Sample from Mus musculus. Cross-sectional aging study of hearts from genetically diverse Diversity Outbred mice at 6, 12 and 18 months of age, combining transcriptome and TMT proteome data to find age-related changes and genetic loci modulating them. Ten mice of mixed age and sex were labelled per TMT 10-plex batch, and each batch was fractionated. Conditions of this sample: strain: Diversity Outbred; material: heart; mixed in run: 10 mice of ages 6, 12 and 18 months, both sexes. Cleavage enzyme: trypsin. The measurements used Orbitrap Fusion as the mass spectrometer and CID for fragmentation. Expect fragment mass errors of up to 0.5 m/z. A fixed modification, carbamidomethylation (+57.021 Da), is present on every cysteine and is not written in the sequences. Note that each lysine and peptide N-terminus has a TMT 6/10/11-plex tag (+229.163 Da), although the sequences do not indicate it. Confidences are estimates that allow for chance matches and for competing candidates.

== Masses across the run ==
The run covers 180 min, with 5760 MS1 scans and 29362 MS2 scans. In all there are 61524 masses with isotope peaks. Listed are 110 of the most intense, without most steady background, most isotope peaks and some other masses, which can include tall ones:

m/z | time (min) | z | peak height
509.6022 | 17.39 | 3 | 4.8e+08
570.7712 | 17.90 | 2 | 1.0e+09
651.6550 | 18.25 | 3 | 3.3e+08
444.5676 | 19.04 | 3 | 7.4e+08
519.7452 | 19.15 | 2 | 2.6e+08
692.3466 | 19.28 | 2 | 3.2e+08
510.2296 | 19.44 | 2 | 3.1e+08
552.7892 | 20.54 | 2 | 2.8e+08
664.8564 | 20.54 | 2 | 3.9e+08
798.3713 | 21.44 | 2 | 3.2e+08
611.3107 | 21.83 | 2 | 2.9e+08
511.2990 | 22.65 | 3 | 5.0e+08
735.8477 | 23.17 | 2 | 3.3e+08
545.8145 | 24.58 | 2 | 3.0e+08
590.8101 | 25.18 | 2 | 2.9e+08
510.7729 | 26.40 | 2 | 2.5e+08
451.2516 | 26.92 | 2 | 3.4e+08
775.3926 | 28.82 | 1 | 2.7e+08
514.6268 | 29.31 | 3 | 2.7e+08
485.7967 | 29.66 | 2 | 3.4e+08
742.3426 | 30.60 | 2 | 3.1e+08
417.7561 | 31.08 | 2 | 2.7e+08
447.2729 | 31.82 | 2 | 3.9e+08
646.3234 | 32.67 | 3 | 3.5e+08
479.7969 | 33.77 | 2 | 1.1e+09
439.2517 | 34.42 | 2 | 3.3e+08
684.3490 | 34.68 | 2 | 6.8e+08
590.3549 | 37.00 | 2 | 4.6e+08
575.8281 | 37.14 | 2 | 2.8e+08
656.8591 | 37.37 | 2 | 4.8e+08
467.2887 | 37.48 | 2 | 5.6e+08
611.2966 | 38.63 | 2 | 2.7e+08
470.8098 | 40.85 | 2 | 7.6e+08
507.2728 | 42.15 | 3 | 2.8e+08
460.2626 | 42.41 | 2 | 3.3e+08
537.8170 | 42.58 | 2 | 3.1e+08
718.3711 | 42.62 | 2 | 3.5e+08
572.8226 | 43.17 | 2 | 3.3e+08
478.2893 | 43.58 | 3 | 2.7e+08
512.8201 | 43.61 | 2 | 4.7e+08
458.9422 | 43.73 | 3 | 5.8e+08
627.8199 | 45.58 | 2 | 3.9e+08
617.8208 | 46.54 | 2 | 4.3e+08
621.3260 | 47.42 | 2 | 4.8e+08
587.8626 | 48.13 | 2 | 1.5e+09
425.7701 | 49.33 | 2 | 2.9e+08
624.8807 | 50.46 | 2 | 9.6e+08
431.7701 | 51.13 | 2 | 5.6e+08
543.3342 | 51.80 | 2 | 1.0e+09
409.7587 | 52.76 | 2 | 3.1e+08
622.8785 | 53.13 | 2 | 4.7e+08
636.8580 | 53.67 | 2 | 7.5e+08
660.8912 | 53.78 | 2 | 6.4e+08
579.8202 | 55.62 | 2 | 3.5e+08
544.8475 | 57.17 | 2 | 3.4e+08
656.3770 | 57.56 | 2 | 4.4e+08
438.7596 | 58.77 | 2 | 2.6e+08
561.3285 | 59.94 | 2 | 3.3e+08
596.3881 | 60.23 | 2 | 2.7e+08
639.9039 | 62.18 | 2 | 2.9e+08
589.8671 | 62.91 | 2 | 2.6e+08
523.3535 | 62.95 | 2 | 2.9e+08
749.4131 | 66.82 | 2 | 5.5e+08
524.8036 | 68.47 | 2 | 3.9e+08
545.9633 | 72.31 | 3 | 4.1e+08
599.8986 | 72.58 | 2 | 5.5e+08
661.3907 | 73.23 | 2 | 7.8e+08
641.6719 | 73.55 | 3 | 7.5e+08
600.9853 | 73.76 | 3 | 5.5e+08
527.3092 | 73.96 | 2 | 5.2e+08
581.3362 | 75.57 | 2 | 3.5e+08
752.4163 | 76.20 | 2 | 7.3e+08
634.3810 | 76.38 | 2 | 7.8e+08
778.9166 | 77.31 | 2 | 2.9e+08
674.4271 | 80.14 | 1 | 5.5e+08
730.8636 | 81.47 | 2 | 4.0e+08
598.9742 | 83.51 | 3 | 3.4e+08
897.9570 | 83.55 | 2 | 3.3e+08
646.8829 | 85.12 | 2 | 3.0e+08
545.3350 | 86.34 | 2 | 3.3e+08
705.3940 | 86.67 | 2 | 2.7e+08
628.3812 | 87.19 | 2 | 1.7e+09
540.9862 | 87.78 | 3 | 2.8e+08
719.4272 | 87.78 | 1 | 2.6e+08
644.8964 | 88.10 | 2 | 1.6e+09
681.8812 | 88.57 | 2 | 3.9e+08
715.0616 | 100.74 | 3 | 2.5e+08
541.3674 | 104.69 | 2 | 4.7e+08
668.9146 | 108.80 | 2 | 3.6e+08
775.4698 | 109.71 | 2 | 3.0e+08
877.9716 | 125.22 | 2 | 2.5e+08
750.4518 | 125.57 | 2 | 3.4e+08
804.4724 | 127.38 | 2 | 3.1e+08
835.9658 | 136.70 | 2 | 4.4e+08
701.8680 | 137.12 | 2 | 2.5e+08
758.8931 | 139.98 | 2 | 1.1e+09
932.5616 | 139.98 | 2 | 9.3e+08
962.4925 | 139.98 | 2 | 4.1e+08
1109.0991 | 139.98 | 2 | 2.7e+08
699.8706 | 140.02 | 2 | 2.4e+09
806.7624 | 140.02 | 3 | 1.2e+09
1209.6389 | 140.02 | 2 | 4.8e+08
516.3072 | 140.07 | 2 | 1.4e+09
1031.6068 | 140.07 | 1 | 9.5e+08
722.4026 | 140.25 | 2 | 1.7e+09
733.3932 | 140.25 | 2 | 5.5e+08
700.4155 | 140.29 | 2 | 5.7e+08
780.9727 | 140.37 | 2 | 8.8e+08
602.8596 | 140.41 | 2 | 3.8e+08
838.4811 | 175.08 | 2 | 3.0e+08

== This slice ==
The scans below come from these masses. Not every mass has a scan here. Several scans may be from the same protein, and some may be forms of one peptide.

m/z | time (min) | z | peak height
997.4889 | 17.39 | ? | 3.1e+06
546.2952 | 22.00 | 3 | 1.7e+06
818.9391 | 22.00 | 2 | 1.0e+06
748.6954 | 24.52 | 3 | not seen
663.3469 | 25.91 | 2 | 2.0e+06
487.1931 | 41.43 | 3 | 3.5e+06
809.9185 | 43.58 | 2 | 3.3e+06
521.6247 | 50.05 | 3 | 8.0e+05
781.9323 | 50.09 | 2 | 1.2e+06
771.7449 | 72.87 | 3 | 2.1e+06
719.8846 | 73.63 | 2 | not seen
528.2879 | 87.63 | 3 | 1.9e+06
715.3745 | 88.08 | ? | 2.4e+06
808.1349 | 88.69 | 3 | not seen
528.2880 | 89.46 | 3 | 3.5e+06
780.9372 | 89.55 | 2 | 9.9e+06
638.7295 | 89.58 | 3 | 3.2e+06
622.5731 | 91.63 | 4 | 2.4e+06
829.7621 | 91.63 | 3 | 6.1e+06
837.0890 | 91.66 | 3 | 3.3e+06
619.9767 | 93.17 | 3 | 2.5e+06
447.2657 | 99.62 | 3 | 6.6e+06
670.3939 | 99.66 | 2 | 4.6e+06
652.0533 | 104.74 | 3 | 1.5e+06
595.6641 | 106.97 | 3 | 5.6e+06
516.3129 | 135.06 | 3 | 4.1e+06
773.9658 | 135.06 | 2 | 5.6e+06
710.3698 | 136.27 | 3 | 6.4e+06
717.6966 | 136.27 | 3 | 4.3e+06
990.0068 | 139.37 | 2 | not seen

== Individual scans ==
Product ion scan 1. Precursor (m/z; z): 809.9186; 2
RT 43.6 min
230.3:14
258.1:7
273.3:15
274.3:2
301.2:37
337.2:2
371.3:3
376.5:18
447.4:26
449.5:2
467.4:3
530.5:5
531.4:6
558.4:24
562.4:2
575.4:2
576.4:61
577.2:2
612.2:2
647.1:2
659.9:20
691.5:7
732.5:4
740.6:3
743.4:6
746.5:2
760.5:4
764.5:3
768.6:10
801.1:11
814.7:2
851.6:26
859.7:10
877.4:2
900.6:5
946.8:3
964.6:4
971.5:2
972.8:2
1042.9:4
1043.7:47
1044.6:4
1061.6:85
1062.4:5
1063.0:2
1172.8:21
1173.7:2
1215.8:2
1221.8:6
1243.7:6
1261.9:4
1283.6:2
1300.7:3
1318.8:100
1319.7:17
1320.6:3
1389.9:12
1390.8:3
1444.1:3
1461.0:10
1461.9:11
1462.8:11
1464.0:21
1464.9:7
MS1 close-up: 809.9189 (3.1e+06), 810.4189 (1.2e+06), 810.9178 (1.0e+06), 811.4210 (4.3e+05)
First choice: APCPLCDEAK [99%]
Assignments: y9 (1318.8), y7 (1061.6), y3 (576.4), b7 (1043.7), b1 (301.2), y2 (447.4), y5 (851.6), b3 (558.4), b8 (1172.8), y9^2+ (659.9), y1 (376.5), y9 isotope (1319.7), a1 (273.3), parent-H2O^2+ (801.1), b5 (768.6), y4 (691.5), b9 (1243.7), y8 (1221.8), y7^2+ (531.4), a3 (530.5), a6 (900.6), y6 (964.6), y6-H2O (946.8), y9-H2O (1300.7), a5 (740.6), b8 isotope (1173.7)

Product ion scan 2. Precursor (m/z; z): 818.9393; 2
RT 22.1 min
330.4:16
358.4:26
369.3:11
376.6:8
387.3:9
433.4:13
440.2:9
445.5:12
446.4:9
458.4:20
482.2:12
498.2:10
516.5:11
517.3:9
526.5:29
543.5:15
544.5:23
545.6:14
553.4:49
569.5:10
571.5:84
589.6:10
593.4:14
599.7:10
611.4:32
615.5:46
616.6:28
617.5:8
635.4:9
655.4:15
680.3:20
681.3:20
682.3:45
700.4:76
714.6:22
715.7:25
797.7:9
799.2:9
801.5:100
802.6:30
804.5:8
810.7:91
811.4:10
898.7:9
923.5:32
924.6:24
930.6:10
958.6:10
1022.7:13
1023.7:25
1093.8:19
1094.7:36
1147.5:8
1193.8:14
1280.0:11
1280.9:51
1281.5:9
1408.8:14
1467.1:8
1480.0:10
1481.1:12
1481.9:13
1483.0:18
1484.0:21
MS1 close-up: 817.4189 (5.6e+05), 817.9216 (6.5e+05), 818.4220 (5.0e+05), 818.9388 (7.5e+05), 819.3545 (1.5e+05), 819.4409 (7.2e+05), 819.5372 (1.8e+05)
First choice: QSVAVNESCGK [99%]
Assignments: b4 (615.5), y6 (923.5), b3-H2O (526.5), b1 (358.4), y6 isotope (924.6), b3 (544.5), b5 (714.6), y8 (1093.8), a1 (330.4), y3 (593.4), y2 (433.4), y7 (1022.7), b2 (445.5), a3 (516.5), y1 (376.6)

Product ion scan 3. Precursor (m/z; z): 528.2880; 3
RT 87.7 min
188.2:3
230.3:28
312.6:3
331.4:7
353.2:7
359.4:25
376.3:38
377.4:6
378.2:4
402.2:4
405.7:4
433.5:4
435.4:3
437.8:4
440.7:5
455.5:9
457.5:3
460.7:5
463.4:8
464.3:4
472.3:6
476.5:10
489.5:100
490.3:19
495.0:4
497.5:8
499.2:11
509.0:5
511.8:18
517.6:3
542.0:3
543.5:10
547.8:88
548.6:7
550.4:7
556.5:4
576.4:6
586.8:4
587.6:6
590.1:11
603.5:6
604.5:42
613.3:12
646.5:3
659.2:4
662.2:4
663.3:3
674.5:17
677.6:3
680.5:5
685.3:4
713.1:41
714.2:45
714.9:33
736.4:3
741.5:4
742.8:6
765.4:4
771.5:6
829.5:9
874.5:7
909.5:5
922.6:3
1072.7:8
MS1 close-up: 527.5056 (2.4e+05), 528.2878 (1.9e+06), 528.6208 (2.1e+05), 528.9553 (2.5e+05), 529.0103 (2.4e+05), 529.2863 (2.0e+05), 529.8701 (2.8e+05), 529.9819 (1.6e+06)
First choice: ELAMPGEDLK plus a sodium ion in place of a proton (+21.982 Da), site not determined [90%]
Assignments: y2 (489.5), b8^2+ (547.8), y3 (604.5), y1 (376.3), b1 or y1-NH3 (359.4), b4 (674.5), b3 (543.5), y6^2+ (455.5), a1 (331.4), b5 (771.5), y6 (909.5), y8^2+ (556.5), a4 (646.5)

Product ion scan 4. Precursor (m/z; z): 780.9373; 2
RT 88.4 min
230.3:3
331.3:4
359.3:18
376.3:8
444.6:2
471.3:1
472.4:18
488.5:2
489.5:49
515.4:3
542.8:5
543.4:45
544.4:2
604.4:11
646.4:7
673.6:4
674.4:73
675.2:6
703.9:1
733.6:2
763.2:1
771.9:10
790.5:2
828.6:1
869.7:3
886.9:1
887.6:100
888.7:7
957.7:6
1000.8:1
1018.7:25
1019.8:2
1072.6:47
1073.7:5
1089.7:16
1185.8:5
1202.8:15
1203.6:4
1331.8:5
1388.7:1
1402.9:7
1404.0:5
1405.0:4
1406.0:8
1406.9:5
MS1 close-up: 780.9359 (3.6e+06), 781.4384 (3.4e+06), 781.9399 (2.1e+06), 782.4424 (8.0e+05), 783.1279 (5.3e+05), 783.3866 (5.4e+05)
Relative to scan 3, the neutral mass is about 21.98 Da lighter. Recurring here: that scan's b3, b4, y1, y2 and y3. Moved by the same mass: that scan's y6 to 887.6.
First choice: ELAMPGEDLK [99%]
Assignments: y6 (887.6), b4 (674.4), y2 (489.5), b8 (1072.6), b3 (543.4), y7 (1018.7), b2 (472.4), b1 (359.3), y8 (1089.7), y9 (1202.8), y3 (604.4), parent-H2O^2+ (771.9), y1 (376.3), a4 (646.4), y6 isotope (888.7), b7 (957.7), b8 isotope (1073.7), a1 (331.3), y9 isotope (1203.6), y6-H2O (869.7), a3 (515.4), y5 (790.5), y7 isotope (1019.8), b3 isotope (544.4), y4 (733.6), b6 (828.6)

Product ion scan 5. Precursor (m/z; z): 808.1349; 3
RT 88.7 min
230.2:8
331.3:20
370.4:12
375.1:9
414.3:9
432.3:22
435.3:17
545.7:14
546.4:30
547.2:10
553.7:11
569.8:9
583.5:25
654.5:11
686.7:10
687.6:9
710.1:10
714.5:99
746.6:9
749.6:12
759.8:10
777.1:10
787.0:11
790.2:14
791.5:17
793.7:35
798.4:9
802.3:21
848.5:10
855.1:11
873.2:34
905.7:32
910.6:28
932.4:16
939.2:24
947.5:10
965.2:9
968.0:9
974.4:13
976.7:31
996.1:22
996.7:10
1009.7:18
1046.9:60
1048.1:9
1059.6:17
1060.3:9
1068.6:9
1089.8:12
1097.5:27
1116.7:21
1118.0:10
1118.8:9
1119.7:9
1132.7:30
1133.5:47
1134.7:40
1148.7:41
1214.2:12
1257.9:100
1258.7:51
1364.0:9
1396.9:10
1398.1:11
First choice: TTGGPAPVVRPAIAGVATTTSLR [99%]
Assignments: y13 (1257.9), b6 (714.5), y22^2+ (1046.9), y13 isotope (1258.7), b10-NH3 (1148.7), b7-H2O (793.7), b17^2+ (873.2), y9 (905.7), y10 (976.7), b4 (546.4), b8 (910.6), b10^2+ (583.5), y19^2+ (939.2), b2 (432.3), y21^2+ (996.1), parent-H2O^3+ (802.3), b1 (331.3), b9 (1009.7), y11^2+ (545.7), b19^2+ (974.4), y7 (749.6), y11 (1089.8), y17^2+ (855.1), b14^2+ (759.8), y8 (848.5), b4 isotope (547.2), b2-H2O (414.3), b21^2+ (1068.6), y20^2+ (968.0), b19-H2O^2+ (965.2)

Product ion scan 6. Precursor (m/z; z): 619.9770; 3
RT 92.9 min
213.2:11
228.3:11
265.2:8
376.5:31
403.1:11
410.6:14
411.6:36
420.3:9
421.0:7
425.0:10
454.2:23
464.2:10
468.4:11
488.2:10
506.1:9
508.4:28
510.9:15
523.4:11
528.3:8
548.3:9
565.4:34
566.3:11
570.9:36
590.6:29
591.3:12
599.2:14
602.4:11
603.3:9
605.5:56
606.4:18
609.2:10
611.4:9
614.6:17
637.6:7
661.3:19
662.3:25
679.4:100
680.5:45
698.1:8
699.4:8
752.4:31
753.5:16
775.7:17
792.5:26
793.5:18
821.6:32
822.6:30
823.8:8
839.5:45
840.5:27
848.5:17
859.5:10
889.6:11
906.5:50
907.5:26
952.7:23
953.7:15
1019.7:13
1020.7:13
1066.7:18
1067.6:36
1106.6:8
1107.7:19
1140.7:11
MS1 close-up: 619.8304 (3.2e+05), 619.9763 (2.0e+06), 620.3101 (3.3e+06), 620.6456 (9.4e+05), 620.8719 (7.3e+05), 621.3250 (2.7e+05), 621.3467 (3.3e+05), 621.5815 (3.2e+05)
First choice: FNNFSLNLNTNHGH [99%]
Assignments: y6 (679.4), b3 (605.5), y8 (906.5), b5 (839.5), y6 isotope (680.5), y5 (565.4), b5-H2O (821.6), b4 (752.4), b8^2+ (590.6), b5 isotope (840.5), y7 (792.5), y8 isotope (907.5), b6 (952.7), b3 isotope (606.4), b7 (1066.7), b4 isotope (753.5), b6 isotope (953.7), y9 (1019.7), y5 isotope (566.3), y2 (213.2), y4 (464.2), y5-NH3 (548.3), b10^2+ (698.1), y10 (1106.6), y7^3+ (265.2)

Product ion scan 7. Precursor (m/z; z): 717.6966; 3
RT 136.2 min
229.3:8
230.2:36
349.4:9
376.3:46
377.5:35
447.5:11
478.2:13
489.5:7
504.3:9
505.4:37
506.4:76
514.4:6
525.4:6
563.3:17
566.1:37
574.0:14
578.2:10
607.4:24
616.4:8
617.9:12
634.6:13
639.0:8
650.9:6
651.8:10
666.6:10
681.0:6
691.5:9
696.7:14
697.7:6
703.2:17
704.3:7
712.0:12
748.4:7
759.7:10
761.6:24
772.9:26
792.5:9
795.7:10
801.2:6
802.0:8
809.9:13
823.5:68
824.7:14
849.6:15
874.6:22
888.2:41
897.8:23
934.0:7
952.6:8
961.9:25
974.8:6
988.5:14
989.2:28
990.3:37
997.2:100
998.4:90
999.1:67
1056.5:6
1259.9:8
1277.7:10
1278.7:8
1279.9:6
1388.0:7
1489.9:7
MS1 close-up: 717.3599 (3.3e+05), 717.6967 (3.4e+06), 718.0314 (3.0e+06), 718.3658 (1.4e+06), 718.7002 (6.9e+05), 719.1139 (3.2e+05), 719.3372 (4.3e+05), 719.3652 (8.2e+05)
First choice: unassigned

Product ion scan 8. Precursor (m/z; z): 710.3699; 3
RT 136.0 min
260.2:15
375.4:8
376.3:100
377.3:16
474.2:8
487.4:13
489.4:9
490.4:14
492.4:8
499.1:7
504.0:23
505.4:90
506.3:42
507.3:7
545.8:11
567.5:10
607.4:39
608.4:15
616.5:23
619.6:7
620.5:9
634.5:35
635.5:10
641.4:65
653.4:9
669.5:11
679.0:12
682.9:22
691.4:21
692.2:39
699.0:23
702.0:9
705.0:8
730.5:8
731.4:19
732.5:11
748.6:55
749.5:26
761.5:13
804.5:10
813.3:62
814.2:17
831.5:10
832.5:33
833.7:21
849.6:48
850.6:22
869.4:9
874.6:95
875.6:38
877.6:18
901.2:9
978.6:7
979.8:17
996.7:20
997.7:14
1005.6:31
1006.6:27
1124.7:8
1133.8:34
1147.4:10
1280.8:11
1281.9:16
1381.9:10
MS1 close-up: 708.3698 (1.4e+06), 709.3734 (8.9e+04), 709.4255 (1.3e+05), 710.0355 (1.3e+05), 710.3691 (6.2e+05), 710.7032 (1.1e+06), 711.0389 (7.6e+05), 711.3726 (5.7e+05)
First choice: FETPGIMQFTNEEK [99%]
Assignments: y1 (376.3), b6 (874.6), y2 (505.4), b12^2+ (813.3), y4 or b11^2+ (748.6), y5 (849.6), b3 (607.4), b6 isotope (875.6), y3 (634.5), b8 (1133.8), y5-NH3 (832.5), b7 (1005.6), y3-H2O (616.5), y5 isotope (850.6), b10^2+ (691.4), y5-NH3 isotope (833.7), y6 (996.7), y4-NH3 (731.4), b3 isotope (608.4), y6 isotope (997.7), b5 (761.5), y2-H2O (487.4), y4-NH3 isotope (732.5), b9 (1280.8), y5-H2O (831.5), y3 isotope (635.5), b10 (1381.9), b8^2+ (567.5), y7 (1124.7), y4-H2O (730.5), y6-H2O (978.6), y6^2+ (499.1), y8-H2O^2+ (619.6)

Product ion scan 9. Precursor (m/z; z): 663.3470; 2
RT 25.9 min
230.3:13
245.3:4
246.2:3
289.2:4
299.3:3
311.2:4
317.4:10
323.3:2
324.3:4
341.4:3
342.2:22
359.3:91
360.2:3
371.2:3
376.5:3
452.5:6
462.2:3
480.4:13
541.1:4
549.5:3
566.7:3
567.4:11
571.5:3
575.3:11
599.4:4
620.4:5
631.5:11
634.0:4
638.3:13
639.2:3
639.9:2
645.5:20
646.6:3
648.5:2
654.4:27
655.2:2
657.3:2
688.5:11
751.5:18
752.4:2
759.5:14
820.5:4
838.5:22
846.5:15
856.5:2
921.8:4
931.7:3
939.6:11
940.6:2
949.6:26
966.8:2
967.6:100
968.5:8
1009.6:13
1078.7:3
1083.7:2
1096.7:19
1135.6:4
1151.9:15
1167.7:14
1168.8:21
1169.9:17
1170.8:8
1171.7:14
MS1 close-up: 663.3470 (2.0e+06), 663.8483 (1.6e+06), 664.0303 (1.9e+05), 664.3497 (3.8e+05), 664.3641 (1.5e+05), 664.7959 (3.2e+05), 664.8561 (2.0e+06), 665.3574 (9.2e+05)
First choice: SYSALSEPSR [99%]
Assignments: b7 (967.6), y3 (359.3), parent-H2O^2+ (654.4), b7-H2O (949.6), b6 (838.5), y3-NH3 (342.2), b5 (751.5), y8 (846.5), y7 (759.5), y9 (1009.6), b4 (638.3), b2 (480.4), y6 (688.5), y5 (575.3), b3 (567.4), b1 (317.4), b7 isotope (968.5), a2 (452.5), b4-H2O (620.4), b6-H2O (820.5), a1 (289.2), y3 isotope (360.2), b4 isotope (639.2), b3-H2O (549.5), b5 isotope (752.4)

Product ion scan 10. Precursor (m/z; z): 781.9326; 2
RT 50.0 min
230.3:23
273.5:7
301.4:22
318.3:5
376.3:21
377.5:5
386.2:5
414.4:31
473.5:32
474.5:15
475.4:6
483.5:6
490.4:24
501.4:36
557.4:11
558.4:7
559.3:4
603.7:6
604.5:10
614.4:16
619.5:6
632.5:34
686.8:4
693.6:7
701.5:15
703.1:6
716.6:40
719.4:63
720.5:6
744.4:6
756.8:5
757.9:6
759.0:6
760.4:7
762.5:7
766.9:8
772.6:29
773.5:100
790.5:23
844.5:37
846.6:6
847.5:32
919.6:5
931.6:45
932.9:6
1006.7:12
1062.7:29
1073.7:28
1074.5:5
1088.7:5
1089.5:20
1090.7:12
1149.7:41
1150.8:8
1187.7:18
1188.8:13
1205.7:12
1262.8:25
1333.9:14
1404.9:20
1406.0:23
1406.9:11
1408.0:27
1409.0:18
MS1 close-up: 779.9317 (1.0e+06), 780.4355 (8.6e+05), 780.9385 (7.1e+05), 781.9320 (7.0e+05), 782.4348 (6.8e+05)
First choice: ALSMSAGPENK [99%]
Assignments: y5 (773.5), b5 (719.4), y7 (931.6), y9 (1149.7), y4 (716.6), y6 (844.5), b3 (501.4), b4 (632.5), a3 (473.5), b7 (847.5), b2 (414.4), b6-H2O (772.6), y8 (1062.7), b9 (1073.7), y10 (1262.8), y2 (490.4), b6 (790.5), b1 (301.4), y1 (376.3), b10 (1187.7), b4-H2O (614.4), b5-H2O (701.5), b10 isotope (1188.8), a4 (604.5), y9 isotope (1150.8), a6 (762.5), b5 isotope (720.5), b3-H2O (483.5), y3 (619.5), y1 isotope (377.5)

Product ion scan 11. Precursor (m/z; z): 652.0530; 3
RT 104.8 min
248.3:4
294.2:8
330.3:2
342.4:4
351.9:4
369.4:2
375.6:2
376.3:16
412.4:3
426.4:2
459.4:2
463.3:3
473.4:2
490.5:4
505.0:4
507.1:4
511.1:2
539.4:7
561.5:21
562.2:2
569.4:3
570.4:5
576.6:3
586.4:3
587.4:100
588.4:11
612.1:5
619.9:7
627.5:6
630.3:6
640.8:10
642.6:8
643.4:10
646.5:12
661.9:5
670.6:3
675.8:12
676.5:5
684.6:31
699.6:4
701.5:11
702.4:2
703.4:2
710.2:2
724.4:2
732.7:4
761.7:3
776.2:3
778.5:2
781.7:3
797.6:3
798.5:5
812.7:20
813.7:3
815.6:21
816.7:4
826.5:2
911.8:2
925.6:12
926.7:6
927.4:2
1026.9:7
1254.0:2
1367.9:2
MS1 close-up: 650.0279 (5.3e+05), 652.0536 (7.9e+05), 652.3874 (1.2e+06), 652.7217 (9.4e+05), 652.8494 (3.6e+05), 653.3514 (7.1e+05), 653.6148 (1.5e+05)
First choice: QNGIGILTLNNPNK [99%]
Assignments: y3 (587.4), b11^2+ (684.6), b9-H2O^2+ (561.5), y5 (815.6), b6 (812.7), y1 (376.3), b7 (925.6), b11-H2O^2+ (675.8), parent-H2O^3+ (646.5), y4 (701.5), y3 isotope (588.4), y3^2+ (294.2), b4 (642.6), b8 (1026.9), b7 isotope (926.7), b10^2+ (627.5), y5-NH3 (798.5), y2 (490.5), y5 isotope (816.7), b5 (699.6), y5-H2O (797.6), b6 isotope (813.7), y3-H2O (569.4), a1 (330.3), b10 (1254.0), y2-NH3 (473.4), b11 (1367.9), y4 isotope (702.4)

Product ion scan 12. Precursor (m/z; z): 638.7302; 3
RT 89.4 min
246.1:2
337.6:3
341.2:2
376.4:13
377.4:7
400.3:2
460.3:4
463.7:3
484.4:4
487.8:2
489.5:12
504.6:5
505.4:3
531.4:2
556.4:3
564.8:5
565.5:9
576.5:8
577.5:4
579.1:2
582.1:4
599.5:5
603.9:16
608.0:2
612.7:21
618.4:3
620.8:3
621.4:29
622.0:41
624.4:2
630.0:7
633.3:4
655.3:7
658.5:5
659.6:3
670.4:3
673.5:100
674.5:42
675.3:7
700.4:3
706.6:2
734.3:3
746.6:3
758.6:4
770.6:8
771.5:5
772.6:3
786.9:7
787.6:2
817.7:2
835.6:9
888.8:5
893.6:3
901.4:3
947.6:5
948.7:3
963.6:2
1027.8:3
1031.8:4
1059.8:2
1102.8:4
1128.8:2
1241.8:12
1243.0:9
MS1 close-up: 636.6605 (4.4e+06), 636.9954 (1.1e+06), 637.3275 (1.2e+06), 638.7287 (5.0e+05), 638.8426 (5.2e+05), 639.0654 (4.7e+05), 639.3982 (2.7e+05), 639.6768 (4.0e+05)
First choice: RASTLPATTLPSLK [99%]
Assignments: y4 (673.5), y4 isotope (674.5), b10^2+ (621.4), b10-H2O^2+ (612.7), y1 (376.4), y2 (489.5), b10 (1241.8), b10 isotope (1243.0), y3 (576.5), b5 (758.6), b8 (1027.8), y9^2+ (579.1), y8 (1059.8), b9 (1128.8)

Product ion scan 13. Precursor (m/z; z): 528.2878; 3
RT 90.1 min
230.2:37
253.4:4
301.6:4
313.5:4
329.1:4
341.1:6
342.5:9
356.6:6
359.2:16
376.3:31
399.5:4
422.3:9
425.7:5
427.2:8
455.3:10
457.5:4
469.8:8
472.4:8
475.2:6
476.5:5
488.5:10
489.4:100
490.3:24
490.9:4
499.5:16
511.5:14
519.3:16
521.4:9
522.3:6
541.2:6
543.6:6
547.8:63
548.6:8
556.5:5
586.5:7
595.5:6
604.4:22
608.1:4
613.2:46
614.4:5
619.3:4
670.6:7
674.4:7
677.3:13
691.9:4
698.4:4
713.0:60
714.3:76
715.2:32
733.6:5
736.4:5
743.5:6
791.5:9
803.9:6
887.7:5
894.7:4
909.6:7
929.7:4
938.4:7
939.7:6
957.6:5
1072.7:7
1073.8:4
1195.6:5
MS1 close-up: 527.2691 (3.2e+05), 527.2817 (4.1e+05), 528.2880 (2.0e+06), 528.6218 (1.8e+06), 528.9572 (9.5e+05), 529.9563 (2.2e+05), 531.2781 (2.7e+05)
First choice: not identified

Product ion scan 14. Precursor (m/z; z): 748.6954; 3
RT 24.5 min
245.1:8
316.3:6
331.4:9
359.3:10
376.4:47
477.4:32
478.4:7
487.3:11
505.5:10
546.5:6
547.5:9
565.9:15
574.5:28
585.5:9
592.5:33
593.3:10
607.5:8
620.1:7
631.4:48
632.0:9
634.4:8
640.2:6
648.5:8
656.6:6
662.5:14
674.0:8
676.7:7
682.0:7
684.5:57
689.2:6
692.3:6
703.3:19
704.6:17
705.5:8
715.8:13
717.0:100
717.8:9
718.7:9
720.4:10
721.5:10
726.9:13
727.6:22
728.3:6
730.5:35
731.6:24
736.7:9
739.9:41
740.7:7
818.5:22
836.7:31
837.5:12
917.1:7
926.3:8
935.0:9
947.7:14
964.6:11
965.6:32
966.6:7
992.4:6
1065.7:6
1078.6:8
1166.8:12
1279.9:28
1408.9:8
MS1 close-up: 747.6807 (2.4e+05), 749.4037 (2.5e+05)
First choice: ESSESTNTTIEDEDTK [99%]
Assignments: b10-H2O^2+ (631.4), y1 (376.4), y3 (592.5), y2 (477.4), y6 (965.6), y5 (836.7), b10 (1279.9), y3-H2O (574.5), y4-NH3 (704.6), y6-H2O or b7-NH3 (947.7), b4 (662.5), y5 isotope (837.5), b9 (1166.8), b7 (964.6), a3 (505.5), y4 (721.5), b1 (359.3), a1 (331.4), b15-H2O^2+ (926.3), a4 (634.4), b11 (1408.9), y7 (1078.6), y4-NH3 isotope (705.5), y6 isotope (966.6), y2 isotope (478.4), b8 (1065.7), y10-H2O^2+ (689.2)

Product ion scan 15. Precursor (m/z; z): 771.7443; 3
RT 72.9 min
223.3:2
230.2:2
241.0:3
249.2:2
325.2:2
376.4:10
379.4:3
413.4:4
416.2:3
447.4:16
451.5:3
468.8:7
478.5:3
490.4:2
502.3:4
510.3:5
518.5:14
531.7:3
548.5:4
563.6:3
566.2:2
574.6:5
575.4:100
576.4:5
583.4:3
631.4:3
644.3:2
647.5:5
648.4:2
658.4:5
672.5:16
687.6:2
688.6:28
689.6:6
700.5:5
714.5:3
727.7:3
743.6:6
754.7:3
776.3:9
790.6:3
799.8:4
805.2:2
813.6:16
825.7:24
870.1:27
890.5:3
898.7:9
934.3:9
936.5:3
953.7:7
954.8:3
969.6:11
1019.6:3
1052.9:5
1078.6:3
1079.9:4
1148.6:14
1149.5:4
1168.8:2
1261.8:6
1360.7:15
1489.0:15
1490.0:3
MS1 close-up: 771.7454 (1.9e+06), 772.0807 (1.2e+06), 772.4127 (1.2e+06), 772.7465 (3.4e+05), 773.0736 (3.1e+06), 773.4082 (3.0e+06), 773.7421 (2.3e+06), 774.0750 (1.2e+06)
First choice: SCAVENEELVQHLGAAK [99%]
Assignments: y4 (575.4), y5 (688.6), b13^2+ (870.1), y6 (825.7), b12^2+ (813.6), y2 (447.4), b11 (1489.0), b10 (1360.7), y3 (518.5), b8 (1148.6), b16^2+ (969.6), y1 (376.4), b14^2+ (898.7), b5 (776.3), b15^2+ (934.3), y7 (953.7), b9 (1261.8), y5 isotope (689.6), y4 isotope (576.4), y8 (1052.9), b4 (647.5), y6^2+ (413.4), b8 isotope (1149.5), b3 (548.5), b11 isotope (1490.0), b7 (1019.6), b6 (890.5), b9^2+ (631.4), y9^2+ (583.4), y7 isotope (954.8), b4 isotope (648.4)

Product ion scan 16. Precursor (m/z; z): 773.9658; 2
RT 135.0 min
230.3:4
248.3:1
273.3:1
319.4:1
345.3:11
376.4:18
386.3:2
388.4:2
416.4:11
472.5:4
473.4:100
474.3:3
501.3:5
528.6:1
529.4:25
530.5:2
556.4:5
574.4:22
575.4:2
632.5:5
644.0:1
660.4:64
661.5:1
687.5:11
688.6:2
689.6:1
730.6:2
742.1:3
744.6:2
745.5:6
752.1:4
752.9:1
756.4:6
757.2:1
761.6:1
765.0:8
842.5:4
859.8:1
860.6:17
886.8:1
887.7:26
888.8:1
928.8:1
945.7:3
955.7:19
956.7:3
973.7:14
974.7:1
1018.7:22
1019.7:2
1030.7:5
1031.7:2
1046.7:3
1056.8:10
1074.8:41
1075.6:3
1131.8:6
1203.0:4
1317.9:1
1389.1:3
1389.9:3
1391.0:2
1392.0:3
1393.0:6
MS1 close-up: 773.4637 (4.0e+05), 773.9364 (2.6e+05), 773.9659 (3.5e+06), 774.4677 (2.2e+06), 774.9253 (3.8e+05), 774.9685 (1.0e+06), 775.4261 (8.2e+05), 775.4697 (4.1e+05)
First choice: DALMISLTPK [99%]
Assignments: y2 (473.4), b4 (660.4), b8 (1074.8), y6 (887.7), b3 (529.4), y3 (574.4), y7 (1018.7), b7-H2O (955.7), y1 (376.4), b6 (860.6), b7 (973.7), b1 (345.3), y4 (687.5), b2 (416.4), b8-H2O (1056.8), parent-H2O^2+ (765.0), a5 (745.5), y8 (1131.8), y3-H2O (556.4), a4 (632.5), y9 (1203.0), b6-H2O (842.5), a7 (945.7), a8 (1046.7), b8 isotope (1075.6), b7-H2O isotope (956.7), y2 isotope (474.3), b3 isotope (530.5), y3 isotope (575.4), y7 isotope (1019.7), a2 (388.4), y4 isotope (688.6), b4 isotope (661.5), b7 isotope (974.7), y6 isotope (888.8)

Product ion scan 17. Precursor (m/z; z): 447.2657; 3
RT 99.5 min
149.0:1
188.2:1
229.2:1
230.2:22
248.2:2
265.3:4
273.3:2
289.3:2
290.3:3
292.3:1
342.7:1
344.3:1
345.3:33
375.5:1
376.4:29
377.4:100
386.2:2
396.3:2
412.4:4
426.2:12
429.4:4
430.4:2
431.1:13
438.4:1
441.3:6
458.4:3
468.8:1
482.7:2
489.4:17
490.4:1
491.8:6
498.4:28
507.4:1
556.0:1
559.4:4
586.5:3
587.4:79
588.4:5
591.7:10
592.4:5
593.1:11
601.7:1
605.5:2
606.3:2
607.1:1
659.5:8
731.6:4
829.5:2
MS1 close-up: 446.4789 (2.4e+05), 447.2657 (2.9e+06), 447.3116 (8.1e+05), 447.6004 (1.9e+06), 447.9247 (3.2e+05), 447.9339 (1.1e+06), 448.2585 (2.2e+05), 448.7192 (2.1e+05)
First choice: DLTEYLK [95%]
Assignments: y1 (376.4), y6^2+ (498.4), y2 (489.4), b5^2+ (426.2), b3 (559.4), b2 (458.4), b6^2+ (482.7), y2 isotope (490.4)

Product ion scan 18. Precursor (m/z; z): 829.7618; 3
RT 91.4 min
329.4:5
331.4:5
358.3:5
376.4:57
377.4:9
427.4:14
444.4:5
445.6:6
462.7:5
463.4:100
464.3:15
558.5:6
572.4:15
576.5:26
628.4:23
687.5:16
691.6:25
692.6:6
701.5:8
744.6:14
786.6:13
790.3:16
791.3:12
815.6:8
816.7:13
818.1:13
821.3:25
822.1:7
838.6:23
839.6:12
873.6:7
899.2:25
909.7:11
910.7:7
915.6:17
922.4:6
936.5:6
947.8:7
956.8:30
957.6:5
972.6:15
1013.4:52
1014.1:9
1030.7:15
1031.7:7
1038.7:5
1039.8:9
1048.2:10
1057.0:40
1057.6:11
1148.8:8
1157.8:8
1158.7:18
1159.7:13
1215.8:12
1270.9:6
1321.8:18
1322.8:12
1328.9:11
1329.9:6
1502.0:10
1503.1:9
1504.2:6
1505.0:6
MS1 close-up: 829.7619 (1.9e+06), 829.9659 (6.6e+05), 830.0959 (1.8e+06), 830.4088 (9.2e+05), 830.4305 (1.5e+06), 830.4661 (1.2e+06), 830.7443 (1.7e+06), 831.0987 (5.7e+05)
First choice: QTIENSQGAYQEAFDISK [99%]
Assignments: y2 (463.4), y1 (376.4), b16^2+ (1013.4), b17^2+ (1057.0), b15^2+ (956.8), y3 (576.5), b14^2+ (899.2), y4 (691.6), y5 (838.6), b9 (1158.7), b10 (1321.8), b12^2+ (790.3), y2 isotope (464.3), b3 (572.4), b7 (1030.7), b9 isotope (1159.7), b13-H2O^2+ (816.7), y5 isotope (839.6), b10 isotope (1322.8), y6 (909.7), y1 isotope (377.4), b5 (815.6), b4 (701.5), y8-H2O (1148.8), y6 isotope (910.7), b7 isotope (1031.7), y4 isotope (692.6), y3-H2O (558.5), y7 (1038.7), b1 (358.3)

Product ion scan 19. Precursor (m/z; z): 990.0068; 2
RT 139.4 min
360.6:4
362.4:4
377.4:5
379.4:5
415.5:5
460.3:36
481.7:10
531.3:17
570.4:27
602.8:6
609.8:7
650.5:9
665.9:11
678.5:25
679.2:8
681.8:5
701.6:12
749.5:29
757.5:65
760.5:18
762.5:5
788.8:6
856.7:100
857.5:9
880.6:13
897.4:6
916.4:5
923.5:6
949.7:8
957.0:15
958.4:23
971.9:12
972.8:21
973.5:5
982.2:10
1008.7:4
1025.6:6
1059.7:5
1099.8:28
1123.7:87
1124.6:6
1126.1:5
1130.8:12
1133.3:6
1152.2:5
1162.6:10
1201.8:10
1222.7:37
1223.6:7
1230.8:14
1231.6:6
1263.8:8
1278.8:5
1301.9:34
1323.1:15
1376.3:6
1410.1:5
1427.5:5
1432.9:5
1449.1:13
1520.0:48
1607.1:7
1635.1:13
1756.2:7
First choice: DDAFAMQDVPLSSVVR [99%]
Assignments: y8 (856.7), b8 (1123.7), y7 (757.5), y14 (1520.0), b9 (1222.7), b2 or y4 (460.3), y12 (1301.9), b5 (749.5), y10 (1099.8), b4 (678.5), y14^2+ (760.5), b3 (531.3), y11 (1230.8), b6 (880.6), y13 (1449.1), y15 (1635.1), y9 (971.9), a4 (650.5), b9 isotope (1223.6), b13 (1607.1), y11 isotope (1231.6), b8 isotope (1124.6), b11 (1432.9), b7 (1008.7)

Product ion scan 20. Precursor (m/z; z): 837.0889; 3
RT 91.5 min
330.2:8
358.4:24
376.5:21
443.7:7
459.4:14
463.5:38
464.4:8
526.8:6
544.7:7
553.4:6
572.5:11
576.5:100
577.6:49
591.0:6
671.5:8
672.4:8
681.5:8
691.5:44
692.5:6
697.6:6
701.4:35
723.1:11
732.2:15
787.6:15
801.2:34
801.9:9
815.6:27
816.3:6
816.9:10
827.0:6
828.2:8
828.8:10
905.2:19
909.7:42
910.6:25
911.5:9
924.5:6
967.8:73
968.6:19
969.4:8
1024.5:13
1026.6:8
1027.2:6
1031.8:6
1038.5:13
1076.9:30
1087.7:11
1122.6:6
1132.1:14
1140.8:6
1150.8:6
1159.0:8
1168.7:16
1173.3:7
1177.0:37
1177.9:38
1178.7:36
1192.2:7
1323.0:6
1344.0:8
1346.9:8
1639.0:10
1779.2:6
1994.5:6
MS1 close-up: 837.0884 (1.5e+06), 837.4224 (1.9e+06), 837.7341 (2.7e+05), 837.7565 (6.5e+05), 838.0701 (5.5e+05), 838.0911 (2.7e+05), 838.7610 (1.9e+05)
First choice: none found

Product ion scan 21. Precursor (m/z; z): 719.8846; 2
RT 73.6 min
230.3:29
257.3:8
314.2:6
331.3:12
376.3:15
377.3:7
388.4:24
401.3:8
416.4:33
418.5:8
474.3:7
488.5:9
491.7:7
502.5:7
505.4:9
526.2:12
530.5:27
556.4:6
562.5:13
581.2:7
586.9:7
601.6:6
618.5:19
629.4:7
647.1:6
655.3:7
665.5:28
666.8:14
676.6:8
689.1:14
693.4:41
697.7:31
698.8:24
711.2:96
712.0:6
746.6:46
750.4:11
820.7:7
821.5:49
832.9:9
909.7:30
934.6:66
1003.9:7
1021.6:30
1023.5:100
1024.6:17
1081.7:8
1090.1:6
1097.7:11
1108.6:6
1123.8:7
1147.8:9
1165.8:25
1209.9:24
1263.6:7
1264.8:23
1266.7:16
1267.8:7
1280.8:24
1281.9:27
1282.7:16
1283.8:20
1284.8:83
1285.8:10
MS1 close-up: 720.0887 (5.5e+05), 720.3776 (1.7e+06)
First choice: WNYGALSSGVR [99%]
Assignments: y10 (1023.5), parent-H2O^2+ (711.2), b6 (934.6), b5 (821.5), y8 (746.6), b3 (693.4), b1 (416.4), b7 (1021.6), y9 (909.7), a3 (665.5), b2 (530.5), b9 (1165.8), a1 (388.4), b10 (1264.8), y6 (618.5), y10 isotope (1024.6), y3 (331.3), b4 (750.4), y5-NH3 (488.5), y5 (505.4), y4 (418.5), y4-NH3 (401.3), y2-NH3 (257.3), b3-NH3 (676.6), a2 (502.5), y6-NH3 (601.6), y3-NH3 (314.2), b8 (1108.6)

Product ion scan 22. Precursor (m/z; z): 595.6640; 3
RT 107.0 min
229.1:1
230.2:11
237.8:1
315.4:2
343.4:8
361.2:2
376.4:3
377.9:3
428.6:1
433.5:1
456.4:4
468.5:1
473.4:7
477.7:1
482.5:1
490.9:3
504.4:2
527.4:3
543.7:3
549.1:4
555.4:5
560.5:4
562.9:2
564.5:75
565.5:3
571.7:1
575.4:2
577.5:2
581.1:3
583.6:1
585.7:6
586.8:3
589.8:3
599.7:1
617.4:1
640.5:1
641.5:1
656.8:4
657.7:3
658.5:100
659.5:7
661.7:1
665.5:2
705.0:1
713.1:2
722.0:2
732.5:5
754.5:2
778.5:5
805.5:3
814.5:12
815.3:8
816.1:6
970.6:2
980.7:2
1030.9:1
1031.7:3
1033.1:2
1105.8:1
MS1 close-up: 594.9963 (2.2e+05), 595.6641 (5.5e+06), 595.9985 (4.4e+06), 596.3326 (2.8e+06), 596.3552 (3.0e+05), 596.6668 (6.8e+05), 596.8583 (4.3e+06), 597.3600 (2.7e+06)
First choice: not identified

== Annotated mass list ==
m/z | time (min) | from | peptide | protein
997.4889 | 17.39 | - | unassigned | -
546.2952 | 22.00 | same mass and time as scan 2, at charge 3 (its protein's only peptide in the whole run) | QSVAVNESCGK | Zyx (rests on one peptide)
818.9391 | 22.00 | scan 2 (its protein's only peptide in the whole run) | QSVAVNESCGK | Zyx (rests on one peptide)
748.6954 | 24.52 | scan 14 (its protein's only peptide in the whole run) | ESSESTNTTIEDEDTK | Camk2a (rests on one peptide)
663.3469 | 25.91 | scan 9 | SYSALSEPSR | Mecr
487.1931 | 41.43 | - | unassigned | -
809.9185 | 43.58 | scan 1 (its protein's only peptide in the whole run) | APCPLCDEAK | Glutaredoxin-like protein C5orf63 homolog (Q9CWB7) (rests on one peptide)
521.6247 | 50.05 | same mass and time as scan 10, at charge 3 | ALSMSAGPENK | Mlip
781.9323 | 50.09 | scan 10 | ALSMSAGPENK | Mlip
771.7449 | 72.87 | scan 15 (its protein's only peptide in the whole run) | SCAVENEELVQHLGAAK | Trak1 (rests on one peptide)
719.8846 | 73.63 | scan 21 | WNYGALSSGVR | Ig gamma-3 chain C region (P03987)
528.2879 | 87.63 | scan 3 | ELAMPGEDLK with a sodium ion in place of a proton (+21.982 Da); the site is not settled | Tufm
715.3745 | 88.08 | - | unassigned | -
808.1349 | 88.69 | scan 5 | TTGGPAPVVRPAIAGVATTTSLR | Naca
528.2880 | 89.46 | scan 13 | unassigned | -
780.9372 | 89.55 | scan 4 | ELAMPGEDLK | Tufm
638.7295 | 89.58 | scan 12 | RASTLPATTLPSLK | Naca
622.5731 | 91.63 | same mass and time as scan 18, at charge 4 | QTIENSQGAYQEAFDISK | Ywhaq
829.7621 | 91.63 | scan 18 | QTIENSQGAYQEAFDISK | Ywhaq
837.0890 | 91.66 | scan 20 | unassigned | -
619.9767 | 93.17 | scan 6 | FNNFSLNLNTNHGH | Gpi
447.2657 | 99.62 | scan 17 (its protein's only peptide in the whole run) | DLTEYLK | Pds5a (or a close relative) (rests on one peptide)
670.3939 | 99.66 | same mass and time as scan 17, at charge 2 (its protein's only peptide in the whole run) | DLTEYLK | Pds5a (or a close relative) (rests on one peptide)
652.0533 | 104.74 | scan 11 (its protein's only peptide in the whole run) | QNGIGILTLNNPNK | Echdc1 (rests on one peptide)
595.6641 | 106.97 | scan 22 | unassigned | -
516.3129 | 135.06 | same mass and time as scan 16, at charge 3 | DALMISLTPK | Ig gamma-3 chain C region (P03987)
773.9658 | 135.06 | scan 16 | DALMISLTPK | Ig gamma-3 chain C region (P03987)
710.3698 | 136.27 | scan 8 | FETPGIMQFTNEEK | Ogdh
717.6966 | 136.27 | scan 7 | unassigned | -
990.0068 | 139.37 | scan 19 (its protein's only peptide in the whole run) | DDAFAMQDVPLSSVVR | Mrpl11 (rests on one peptide)

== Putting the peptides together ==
- Scans 5 and 12: 2 peptides of Nascent polypeptide-associated complex subunit alpha, muscle-specific form (Naca, P70670). These scans cover residues 540-562 and 1725-1738 of its 2187 residues.
- Scans 16 and 21: 2 peptides of Ig gamma-3 chain C region (P03987). These scans cover residues 40-50 and 131-140 of its 398 residues.